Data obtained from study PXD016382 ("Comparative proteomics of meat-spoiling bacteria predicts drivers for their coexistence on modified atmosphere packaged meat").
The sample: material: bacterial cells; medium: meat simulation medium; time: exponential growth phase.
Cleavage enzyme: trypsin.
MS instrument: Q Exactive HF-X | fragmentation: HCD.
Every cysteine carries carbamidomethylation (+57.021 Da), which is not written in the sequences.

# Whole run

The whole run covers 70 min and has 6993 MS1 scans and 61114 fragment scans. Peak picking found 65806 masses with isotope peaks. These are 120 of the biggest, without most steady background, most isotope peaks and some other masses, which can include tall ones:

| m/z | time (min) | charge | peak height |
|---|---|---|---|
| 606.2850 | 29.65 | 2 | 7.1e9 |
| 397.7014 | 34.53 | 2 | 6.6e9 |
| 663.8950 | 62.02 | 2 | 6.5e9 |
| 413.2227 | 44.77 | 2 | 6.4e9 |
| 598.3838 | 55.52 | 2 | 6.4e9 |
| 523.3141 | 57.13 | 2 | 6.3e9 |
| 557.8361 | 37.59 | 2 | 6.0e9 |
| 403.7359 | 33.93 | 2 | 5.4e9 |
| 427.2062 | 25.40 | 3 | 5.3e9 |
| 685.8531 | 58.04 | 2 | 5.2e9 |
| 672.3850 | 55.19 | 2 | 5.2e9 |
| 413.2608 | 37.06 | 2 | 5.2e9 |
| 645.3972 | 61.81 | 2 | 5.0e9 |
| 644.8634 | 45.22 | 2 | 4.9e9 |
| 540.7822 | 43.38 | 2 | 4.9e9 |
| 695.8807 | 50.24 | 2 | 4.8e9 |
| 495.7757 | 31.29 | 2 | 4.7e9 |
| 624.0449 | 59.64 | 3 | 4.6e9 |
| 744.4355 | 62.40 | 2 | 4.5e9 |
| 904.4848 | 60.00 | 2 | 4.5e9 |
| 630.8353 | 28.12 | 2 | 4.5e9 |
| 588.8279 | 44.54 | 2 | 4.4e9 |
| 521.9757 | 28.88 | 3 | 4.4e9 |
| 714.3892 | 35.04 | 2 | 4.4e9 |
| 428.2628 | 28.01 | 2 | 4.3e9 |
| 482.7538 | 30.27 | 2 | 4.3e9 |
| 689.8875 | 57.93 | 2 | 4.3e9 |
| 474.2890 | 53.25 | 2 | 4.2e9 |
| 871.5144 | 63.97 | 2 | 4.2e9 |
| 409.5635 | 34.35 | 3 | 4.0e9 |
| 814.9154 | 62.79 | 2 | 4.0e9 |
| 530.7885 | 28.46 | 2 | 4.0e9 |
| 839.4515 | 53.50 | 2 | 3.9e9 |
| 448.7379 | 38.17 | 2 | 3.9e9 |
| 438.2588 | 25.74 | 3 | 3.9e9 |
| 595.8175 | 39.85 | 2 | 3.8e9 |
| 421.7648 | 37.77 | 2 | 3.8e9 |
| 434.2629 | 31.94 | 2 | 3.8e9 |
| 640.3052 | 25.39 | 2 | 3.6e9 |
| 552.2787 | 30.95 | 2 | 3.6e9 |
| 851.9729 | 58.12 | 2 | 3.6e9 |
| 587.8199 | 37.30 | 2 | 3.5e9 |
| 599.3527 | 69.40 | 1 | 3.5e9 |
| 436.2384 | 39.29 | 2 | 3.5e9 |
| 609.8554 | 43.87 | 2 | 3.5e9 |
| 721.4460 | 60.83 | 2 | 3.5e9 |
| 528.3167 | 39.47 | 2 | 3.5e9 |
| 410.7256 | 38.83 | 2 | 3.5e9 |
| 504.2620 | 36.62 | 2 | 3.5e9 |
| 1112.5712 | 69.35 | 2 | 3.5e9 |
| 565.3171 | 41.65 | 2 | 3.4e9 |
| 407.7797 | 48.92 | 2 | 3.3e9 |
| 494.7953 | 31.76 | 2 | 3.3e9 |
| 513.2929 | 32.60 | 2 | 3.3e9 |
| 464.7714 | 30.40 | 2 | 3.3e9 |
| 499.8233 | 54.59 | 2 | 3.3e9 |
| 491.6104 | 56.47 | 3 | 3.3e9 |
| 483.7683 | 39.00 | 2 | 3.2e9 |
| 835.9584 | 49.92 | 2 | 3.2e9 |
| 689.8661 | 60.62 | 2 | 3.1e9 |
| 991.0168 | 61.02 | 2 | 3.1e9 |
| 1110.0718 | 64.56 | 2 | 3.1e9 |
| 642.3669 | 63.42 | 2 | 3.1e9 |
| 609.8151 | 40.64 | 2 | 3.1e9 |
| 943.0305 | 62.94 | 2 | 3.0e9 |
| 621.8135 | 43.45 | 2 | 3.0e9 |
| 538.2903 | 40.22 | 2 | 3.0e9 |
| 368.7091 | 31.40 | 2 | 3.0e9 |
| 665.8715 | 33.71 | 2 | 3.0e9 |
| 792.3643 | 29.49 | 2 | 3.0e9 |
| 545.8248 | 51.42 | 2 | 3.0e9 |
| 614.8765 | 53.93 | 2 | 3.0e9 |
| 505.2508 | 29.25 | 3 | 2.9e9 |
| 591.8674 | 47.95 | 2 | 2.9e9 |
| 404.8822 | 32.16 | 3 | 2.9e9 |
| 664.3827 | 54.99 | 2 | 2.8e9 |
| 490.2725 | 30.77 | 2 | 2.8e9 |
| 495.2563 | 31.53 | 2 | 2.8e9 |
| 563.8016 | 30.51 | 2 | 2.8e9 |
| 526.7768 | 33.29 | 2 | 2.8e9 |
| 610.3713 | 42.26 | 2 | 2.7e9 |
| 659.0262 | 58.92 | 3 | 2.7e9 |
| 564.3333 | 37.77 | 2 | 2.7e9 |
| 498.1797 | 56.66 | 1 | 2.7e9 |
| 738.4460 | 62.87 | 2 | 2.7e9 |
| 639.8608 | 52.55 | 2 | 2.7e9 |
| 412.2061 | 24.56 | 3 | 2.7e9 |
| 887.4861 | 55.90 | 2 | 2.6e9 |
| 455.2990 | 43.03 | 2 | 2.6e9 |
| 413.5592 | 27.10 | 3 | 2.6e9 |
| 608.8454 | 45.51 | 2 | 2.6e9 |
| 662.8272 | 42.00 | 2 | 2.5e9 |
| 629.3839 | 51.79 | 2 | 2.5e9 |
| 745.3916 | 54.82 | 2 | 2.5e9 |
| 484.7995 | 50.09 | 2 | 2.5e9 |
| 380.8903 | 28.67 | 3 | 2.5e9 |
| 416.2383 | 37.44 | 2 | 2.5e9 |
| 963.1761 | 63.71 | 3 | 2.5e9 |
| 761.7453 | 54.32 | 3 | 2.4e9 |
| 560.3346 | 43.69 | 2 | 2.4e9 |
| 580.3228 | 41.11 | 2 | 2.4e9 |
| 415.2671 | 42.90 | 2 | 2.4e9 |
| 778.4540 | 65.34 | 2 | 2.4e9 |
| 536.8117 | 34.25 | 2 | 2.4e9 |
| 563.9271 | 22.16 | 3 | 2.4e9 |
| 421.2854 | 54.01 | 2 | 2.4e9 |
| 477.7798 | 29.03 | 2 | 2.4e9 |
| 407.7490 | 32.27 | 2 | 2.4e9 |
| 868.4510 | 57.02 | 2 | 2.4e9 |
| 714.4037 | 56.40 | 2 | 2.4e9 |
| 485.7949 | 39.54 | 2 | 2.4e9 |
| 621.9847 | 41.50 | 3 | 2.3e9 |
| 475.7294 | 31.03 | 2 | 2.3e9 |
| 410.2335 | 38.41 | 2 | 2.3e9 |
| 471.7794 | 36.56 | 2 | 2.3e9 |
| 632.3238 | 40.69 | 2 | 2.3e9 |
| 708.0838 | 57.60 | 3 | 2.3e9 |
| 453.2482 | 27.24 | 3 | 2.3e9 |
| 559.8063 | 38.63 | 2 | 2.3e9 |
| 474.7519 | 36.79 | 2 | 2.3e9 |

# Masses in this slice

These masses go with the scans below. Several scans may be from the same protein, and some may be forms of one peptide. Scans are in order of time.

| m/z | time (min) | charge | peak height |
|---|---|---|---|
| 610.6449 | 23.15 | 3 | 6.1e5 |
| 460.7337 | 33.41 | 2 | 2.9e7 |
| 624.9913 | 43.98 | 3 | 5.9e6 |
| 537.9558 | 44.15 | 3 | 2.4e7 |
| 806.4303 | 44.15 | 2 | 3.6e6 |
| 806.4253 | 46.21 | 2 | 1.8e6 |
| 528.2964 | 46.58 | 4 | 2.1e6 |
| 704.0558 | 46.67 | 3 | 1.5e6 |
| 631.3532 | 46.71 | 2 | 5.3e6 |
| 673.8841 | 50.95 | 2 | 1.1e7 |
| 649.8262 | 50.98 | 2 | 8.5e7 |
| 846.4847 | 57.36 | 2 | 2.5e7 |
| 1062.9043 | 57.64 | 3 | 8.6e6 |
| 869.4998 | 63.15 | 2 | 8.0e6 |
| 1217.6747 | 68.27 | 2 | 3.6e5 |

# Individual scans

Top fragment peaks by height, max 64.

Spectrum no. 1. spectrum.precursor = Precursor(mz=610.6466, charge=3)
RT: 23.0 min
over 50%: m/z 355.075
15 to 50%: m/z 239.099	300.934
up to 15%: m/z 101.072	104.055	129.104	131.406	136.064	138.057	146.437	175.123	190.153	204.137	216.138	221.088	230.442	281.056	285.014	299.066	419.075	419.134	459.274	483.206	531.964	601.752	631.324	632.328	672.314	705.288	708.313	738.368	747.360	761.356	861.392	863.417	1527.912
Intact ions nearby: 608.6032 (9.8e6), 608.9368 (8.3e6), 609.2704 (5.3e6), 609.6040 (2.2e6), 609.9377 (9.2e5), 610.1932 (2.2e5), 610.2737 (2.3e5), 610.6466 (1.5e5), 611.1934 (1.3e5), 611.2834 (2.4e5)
Interpretation: unassigned

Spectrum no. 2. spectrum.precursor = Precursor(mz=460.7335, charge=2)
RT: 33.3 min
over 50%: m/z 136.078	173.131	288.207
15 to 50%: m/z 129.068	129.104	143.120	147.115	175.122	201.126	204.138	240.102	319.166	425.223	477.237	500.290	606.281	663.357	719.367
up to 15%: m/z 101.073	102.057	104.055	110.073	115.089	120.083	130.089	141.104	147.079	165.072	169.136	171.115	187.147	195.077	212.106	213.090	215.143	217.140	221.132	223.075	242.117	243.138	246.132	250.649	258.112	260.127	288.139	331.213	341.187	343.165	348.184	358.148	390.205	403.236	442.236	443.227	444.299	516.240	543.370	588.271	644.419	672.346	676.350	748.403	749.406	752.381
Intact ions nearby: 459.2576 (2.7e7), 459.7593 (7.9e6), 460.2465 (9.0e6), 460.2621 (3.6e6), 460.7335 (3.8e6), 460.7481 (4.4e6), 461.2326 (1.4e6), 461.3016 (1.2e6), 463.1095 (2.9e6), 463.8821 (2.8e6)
Interpretation: EQYPDIR
ID confidence: very likely, 85%
Peak labels:
101.073,Q immonium
102.057,a1+
136.078,Y immonium
175.122,y1+
240.102,b2-H2O+
250.649,y4++
258.112,b2+
288.207,y2+
403.236,y3+
500.290,y4+
663.357,y5+

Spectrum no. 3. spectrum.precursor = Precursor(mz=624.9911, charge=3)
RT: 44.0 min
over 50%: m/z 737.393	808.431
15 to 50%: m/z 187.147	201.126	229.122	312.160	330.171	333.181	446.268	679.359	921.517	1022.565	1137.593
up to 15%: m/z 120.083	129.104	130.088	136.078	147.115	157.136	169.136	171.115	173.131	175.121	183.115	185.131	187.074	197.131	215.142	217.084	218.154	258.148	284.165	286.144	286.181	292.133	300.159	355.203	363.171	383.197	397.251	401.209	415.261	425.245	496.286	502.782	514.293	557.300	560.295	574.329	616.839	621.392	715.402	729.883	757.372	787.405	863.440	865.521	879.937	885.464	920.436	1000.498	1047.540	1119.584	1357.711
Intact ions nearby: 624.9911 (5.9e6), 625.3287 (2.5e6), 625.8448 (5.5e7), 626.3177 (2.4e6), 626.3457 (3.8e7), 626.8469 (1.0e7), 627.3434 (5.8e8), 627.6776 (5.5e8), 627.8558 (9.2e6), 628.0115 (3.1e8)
Interpretation: LGENTPFLDKYQYQR at M+1
ID confidence: very likely, 90%
Peak labels:
120.083,F immonium
136.078,Y immonium
171.115,b2+
175.121,y1+
300.159,b3+
557.300,y8++
679.359,y10++
729.883,y11++
757.372,y5+
879.937,y14++
885.464,y6+
1000.498,y7+
1357.711,y10+

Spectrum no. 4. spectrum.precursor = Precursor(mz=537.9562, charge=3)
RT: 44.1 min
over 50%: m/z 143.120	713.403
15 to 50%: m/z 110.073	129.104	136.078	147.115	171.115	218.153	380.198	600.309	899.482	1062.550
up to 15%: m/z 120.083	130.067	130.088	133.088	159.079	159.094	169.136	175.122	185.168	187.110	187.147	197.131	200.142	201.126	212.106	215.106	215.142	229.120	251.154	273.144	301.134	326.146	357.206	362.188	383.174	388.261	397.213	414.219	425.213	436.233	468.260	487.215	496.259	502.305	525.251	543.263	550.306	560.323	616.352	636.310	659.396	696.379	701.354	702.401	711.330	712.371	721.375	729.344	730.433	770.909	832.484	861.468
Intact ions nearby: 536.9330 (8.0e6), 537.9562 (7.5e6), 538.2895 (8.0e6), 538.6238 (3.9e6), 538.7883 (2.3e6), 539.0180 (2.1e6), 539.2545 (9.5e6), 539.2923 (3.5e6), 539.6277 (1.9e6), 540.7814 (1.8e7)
Interpretation: AVELHYWPNNGIAK
ID confidence: near certain, 99%
Peak labels:
110.073,H immonium
129.104,y1-H2O+
130.088,y1-NH3+
136.078,Y immonium
143.120,a2+
147.115,y1+
159.094,W immonium
171.115,b2+
200.142,y2-H2O+
201.126,y2-NH3+
212.106,internal-PN
218.153,y2+
229.120,internal-VE
251.154,internal-LH
301.134,internal-HY
357.206,y7++
362.188,internal-ELH-H2O
380.198,internal-ELH
383.174,internal-PNNG
388.261,y4+
414.219,internal-LHY
487.215,internal-HYW
496.259,internal-PNNGI
502.305,y5+
543.263,internal-ELHY
550.306,b5+
600.309,y10++
616.352,y6+
696.379,y7-NH3+
712.371,y12-H2O++
713.403,y7+
721.375,y12++
770.909,y13++
899.482,y8+
1062.550,y9+

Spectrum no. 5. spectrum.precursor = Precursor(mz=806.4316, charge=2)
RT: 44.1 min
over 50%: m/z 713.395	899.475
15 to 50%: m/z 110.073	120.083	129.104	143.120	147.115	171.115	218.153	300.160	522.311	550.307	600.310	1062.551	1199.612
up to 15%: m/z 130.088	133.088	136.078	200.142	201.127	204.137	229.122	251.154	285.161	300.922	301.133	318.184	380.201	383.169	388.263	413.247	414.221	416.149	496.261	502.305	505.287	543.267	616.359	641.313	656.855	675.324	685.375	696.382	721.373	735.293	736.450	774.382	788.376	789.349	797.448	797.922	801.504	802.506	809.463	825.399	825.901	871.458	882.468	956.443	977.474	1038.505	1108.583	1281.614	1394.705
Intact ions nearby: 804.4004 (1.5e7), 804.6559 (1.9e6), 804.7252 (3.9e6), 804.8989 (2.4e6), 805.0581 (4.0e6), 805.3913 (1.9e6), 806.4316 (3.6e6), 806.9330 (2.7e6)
Same neutral mass as scan 4, in a different charge state and at about the same time. The peaks in common include scan 4's b5+, y1+, y2+, y4+, y5+, y9+, y10++ and y12++.
Interpretation: AVELHYWPNNGIAK
ID confidence: near certain, 99%
Peak labels:
110.073,H immonium
129.104,y1-H2O+
130.088,y1-NH3+
136.078,Y immonium
143.120,a2+
147.115,y1+
171.115,b2+
200.142,y2-H2O+
201.127,y2-NH3+
218.153,y2+
229.122,internal-VE
251.154,internal-LH
285.161,internal-NGI
300.160,b3+
301.133,internal-HY
380.201,internal-ELH
388.263,y4+
413.247,b4+
414.221,internal-LHY
496.261,internal-PNNGI
502.305,y5+
522.311,a5+
543.267,internal-ELHY
550.307,b5+
600.310,y10++
641.313,b11++
656.855,y11++
696.382,y7-NH3+
721.373,y12++
797.922,precursor-NH3++
882.468,y8-NH3+
1062.551,y9+
1199.612,y10+
1281.614,b11+
1394.705,b12+

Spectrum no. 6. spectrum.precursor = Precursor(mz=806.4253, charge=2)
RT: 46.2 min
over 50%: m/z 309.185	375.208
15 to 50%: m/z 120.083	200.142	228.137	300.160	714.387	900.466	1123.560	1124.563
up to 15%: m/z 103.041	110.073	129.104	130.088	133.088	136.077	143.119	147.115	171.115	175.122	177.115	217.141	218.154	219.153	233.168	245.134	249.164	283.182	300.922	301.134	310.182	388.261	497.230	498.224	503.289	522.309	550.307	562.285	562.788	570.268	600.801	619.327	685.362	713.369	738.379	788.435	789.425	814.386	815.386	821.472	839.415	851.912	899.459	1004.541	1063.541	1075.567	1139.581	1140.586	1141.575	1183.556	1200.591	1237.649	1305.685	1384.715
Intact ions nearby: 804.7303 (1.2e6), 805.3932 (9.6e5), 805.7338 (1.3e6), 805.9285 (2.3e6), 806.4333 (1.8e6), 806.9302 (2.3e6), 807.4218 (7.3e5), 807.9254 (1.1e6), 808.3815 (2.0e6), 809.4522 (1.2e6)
Same neutral mass as scan 4, in a different charge state, but 2 min later. Shared peaks include that scan's b2+, b5+, y1+, y2+ and y4+.
Interpretation: AVELHYWPNNGIAK
ID confidence: very likely, 90%
Peak labels:
110.073,H immonium
129.104,y1-H2O+
130.088,y1-NH3+
136.077,Y immonium
143.119,a2+
147.115,y1+
171.115,b2+
200.142,y2-H2O+
218.154,y2+
300.160,b3+
388.261,y4+
522.309,a5+
550.307,b5+
713.369,b6+
899.459,b7+

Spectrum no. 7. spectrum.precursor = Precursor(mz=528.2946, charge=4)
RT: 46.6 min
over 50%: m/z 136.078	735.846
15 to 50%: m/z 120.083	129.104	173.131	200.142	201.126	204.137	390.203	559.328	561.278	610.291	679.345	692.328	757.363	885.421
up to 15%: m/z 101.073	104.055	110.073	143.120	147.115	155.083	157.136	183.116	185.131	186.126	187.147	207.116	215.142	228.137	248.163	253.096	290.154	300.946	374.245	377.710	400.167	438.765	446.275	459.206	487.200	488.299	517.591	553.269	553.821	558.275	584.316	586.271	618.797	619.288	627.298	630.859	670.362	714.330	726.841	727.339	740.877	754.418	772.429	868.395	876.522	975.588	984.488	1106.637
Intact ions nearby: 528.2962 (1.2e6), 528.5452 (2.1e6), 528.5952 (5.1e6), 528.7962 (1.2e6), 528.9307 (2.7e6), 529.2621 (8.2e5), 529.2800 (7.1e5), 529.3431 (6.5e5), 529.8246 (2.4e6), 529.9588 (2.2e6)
Interpretation: LYLHHVLVMPGYQGQGLGK
ID confidence: very likely, 90%
Peak labels:
101.073,Q immonium
104.055,M immonium
110.073,H immonium
129.104,y1-H2O+
136.078,Y immonium
147.115,y1+
186.126,y2-H2O+
204.137,y2+
228.137,internal-GLG
374.245,y4+
438.765,b7++
488.299,b8++
553.821,b9++
559.328,y6+
630.859,b11++
670.362,y7-NH3+
876.522,b7+
975.588,b8+
1106.637,b9+
Probably mixed in: ISFDHVQFGYGEGK (3+), giving b2+ 201.126, y4+ 390.203, y5+ 553.269, y6+ 610.291, y7+ 757.363, y8+ 885.421, y9+ 984.488

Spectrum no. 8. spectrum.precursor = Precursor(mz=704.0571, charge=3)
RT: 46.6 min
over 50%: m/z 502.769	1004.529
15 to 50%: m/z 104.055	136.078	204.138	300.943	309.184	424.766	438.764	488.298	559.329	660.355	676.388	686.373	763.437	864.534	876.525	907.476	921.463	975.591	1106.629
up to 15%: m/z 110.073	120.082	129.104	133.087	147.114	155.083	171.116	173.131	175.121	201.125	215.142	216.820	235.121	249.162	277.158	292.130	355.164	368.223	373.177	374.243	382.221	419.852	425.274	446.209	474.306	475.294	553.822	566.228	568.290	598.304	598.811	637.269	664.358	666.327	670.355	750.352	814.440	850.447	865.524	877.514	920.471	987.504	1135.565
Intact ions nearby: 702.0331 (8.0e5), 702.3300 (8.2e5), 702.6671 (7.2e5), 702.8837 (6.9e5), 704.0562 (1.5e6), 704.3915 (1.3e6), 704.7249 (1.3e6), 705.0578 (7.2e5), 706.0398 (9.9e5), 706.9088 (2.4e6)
Same neutral mass as scan 7, at another charge and at about the same time. Shared peaks include that scan's b8+, b8++, b9+, b9++, y1+, y2+, y4+ and y6+.
Interpretation: LYLHHVLVMPGYQGQGLGK
ID confidence: near certain, 99%
Peak labels:
104.055,M immonium
110.073,H immonium
129.104,y1-H2O+
136.078,Y immonium
147.114,y1+
155.083,internal-PG
171.116,internal-GL
204.138,y2+
249.162,a2+
277.158,b2+
374.243,y4+
382.221,b6++
438.764,b7++
446.209,internal-PGYQ
488.298,b8++
502.769,y10++
553.822,b9++
559.329,y6+
568.290,y11++
664.358,b5+
670.355,y7-NH3+
763.437,b6+
850.447,y8+
876.525,b7+
907.476,y9+
975.591,b8+
987.504,y10-NH3+
1004.529,y10+
1106.629,b9+
1135.565,y11+

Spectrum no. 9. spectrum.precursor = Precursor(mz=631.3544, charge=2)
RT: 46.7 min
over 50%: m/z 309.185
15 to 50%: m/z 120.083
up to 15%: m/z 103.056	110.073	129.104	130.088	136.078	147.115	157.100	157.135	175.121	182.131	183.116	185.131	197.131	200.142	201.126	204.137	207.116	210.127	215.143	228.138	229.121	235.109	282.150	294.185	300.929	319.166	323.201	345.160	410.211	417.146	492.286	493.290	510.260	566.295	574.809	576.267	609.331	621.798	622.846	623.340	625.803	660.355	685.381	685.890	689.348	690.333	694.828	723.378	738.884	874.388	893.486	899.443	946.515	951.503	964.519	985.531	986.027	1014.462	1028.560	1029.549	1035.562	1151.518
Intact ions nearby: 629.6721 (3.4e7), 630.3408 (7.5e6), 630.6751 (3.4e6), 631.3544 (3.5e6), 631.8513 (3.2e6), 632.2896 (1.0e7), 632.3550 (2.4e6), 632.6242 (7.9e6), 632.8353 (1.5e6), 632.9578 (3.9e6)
Interpretation: unknown

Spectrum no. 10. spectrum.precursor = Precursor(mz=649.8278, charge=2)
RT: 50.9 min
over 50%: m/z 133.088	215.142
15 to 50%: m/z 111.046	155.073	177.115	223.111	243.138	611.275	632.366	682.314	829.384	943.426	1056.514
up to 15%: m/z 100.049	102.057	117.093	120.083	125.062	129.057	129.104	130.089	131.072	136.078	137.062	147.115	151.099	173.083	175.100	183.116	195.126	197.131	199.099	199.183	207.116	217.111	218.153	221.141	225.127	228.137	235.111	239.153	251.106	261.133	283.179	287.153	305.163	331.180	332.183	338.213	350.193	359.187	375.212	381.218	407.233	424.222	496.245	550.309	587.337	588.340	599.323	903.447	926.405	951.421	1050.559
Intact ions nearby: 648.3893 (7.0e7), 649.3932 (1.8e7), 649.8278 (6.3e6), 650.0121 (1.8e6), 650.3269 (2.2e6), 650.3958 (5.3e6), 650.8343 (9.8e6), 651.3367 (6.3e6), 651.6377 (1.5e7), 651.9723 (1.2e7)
Interpretation: ELLNFADDYAK
ID confidence: near certain, 99%
Peak labels:
102.057,a1+
120.083,F immonium
129.104,y1-H2O+
130.089,y1-NH3+
136.078,Y immonium
147.115,y1+
215.142,a2+
218.153,y2+
225.127,b2-H2O+
243.138,b2+
338.213,b3-H2O+
381.218,y3+
496.245,y4+
599.323,b5-H2O+
611.275,y5+
682.314,y6+
829.384,y7+
926.405,y8-NH3+
943.426,y8+
1056.514,y9+

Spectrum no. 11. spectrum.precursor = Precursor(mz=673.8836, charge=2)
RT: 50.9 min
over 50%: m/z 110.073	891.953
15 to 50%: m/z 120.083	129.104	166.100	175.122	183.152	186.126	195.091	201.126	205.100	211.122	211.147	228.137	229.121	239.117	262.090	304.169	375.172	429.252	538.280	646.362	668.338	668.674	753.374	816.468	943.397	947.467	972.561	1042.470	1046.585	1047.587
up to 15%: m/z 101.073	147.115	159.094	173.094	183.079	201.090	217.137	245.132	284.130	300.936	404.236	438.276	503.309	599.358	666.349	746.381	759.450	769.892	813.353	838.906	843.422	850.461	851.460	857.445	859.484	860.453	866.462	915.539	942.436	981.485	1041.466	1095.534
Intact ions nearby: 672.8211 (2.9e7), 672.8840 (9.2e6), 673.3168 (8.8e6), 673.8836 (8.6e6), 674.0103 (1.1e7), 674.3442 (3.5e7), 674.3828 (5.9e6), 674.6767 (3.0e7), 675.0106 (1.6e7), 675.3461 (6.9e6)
Interpretation: GGLFGVGIGQSVQK
ID confidence: very likely, 90%
Peak labels:
101.073,Q immonium
120.083,F immonium
129.104,y1-H2O+
147.115,y1+
228.137,b3+
646.362,y6+
759.450,y7+
816.468,y8+
915.539,y9+
972.561,y10+

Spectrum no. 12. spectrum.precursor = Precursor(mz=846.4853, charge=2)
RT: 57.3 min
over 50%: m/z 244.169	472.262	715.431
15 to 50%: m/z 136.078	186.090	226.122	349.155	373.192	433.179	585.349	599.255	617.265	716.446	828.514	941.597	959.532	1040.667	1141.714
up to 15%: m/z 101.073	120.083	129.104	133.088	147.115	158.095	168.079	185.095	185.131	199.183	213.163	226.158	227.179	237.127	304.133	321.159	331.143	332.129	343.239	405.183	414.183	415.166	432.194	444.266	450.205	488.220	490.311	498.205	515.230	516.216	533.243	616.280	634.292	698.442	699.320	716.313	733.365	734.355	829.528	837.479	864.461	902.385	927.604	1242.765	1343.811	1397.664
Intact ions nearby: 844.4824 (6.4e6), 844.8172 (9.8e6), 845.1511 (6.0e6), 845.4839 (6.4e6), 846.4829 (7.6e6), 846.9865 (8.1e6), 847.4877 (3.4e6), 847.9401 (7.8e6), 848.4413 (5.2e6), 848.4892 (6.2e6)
Interpretation: QGYTTTVLIPQFVPK
ID confidence: near certain, 99%
Peak labels:
101.073,a1+
120.083,F immonium
129.104,y1-H2O+
136.078,Y immonium
147.115,y1+
158.095,a2+
168.079,b2-H2O+
186.090,b2+
199.183,internal-LI-CO
213.163,internal-VL
226.122,internal-PQ
226.158,y2-H2O+
227.179,internal-LI
244.169,y2+
321.159,a3+
331.143,b3-H2O+
332.129,b3-NH3+
343.239,y3+
349.155,b3+
373.192,internal-PQF
432.194,b4-H2O+
433.179,b4-NH3+
450.205,b4+
472.262,internal-PQFV
490.311,y4+
533.243,b5-H2O+
634.292,b6-H2O+
715.431,y6+
733.365,b7-H2O+
828.514,y7+
837.479,precursor-H2O++
864.461,b8+
941.597,y8+
959.532,b9-H2O+
1040.667,y9+
1141.714,y10+
1242.765,y11+
1343.811,y12+

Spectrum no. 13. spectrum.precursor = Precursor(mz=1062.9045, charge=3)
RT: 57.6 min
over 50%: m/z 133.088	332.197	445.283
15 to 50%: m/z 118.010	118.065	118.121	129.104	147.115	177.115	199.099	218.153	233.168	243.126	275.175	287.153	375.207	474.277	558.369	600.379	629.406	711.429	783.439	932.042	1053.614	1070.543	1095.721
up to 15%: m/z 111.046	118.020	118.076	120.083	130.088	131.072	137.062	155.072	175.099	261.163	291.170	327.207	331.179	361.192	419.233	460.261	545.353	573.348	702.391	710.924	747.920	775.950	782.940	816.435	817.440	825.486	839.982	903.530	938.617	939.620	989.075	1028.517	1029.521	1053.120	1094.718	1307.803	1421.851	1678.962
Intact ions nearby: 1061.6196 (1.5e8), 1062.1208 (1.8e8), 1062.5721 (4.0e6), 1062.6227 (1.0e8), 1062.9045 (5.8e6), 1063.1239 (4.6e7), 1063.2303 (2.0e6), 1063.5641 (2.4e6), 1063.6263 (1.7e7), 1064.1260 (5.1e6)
Interpretation: no confident match

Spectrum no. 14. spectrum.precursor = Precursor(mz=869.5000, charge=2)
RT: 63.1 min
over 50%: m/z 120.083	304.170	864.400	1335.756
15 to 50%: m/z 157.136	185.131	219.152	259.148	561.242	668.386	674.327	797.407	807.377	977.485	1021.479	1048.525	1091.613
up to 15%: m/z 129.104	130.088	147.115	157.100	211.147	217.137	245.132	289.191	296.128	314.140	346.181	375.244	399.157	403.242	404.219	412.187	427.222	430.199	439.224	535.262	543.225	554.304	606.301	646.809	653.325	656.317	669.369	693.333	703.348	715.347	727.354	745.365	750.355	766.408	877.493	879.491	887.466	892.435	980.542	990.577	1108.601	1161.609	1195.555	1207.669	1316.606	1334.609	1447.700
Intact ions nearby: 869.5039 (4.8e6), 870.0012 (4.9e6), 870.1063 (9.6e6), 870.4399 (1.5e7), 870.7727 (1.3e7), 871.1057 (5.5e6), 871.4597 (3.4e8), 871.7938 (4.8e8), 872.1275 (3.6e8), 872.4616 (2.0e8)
Interpretation: GVFVPFTLSQTGMIIK
ID confidence: very likely, 90%
Peak labels:
120.083,F immonium
129.104,a2+
130.088,y1-NH3+
147.115,y1+
157.100,b2+
304.170,b3+
346.181,internal-PFT
375.244,a4+
403.242,b4+
668.386,y12++
877.493,y8+
990.577,y9+
1335.756,y12+

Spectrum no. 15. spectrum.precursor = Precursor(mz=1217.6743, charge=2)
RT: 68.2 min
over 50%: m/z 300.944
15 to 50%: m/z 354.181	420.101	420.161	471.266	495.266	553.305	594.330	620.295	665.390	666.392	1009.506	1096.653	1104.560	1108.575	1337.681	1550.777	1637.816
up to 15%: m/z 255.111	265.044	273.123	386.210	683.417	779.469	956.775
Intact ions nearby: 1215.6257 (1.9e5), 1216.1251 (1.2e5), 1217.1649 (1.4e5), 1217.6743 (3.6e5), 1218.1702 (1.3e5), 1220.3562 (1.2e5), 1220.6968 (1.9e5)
Interpretation: GNTVVVLISNVTQVTNEAVNYAK at M+1
ID confidence: very likely, 90%
Peak labels:
255.111,b3-H2O+
273.123,b3+
354.181,b4-H2O+
471.266,b5+
495.266,y4+
553.305,b6-NH3+
594.330,y5+
666.392,b7-NH3+
683.417,b7+
779.469,b8-NH3+
1009.506,y9+
1096.653,b11+
1108.575,y10+
1337.681,y12+
1550.777,y14+
1637.816,y15+

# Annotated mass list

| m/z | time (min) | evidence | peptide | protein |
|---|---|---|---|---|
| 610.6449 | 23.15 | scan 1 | no label | - |
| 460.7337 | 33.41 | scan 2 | EQYPDIR | APC family permease (A0A2R7ZWD4) |
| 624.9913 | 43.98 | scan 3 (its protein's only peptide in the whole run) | LGENTPFLDKYQYQR at M+1 | Probable peptidoglycan glycosyltransferase FtsW (A0A2R8A0U5) (rests on one peptide) |
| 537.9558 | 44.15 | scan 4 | AVELHYWPNNGIAK | GNAT family N-acetyltransferase (A0AAW8RCP5) |
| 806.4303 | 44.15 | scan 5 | AVELHYWPNNGIAK | GNAT family N-acetyltransferase (A0AAW8RCP5) |
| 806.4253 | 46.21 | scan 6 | AVELHYWPNNGIAK | GNAT family N-acetyltransferase (A0AAW8RCP5) |
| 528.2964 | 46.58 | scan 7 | LYLHHVLVMPGYQGQGLGK | GNAT family N-acetyltransferase (A0AAW8RCP5) |
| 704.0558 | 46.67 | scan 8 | LYLHHVLVMPGYQGQGLGK | GNAT family N-acetyltransferase (A0AAW8RCP5) |
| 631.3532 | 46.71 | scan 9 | no label | - |
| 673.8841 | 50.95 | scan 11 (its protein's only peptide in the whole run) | GGLFGVGIGQSVQK | Probable peptidoglycan glycosyltransferase FtsW (A0A2R8A0U5) (rests on one peptide) |
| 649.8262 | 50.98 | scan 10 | ELLNFADDYAK | GNAT family N-acetyltransferase (A0AAW8RCP5) |
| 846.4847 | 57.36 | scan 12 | QGYTTTVLIPQFVPK | APC family permease (A0A2R7ZWD4) |
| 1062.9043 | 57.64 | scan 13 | no label | - |
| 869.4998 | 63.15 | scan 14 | GVFVPFTLSQTGMIIK | APC family permease (A0A2R7ZWD4) |
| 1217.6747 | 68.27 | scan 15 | GNTVVVLISNVTQVTNEAVNYAK at M+1 | APC family permease (A0A2R7ZWD4) |

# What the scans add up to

- Scans 2, 12, 14 and 15: 4 peptides of APC family permease (CKN69_00030, A0A2R7ZWD4). These scans cover residues 379-394, 472-494, 523-529 and 558-572 of its 608 residues.
- Scans 3 and 11: 2 peptides of Probable peptidoglycan glycosyltransferase FtsW (CKN69_11190, A0A2R8A0U5). These scans cover residues 211-225 and 253-266 of its 391 residues.
- Scans 4, 5, 6, 7, 8 and 10: 3 peptides of GNAT family N-acetyltransferase (MX635_06315, A0AAW8RCP5). These scans cover residues 89-118 and 124-137 of its 156 residues.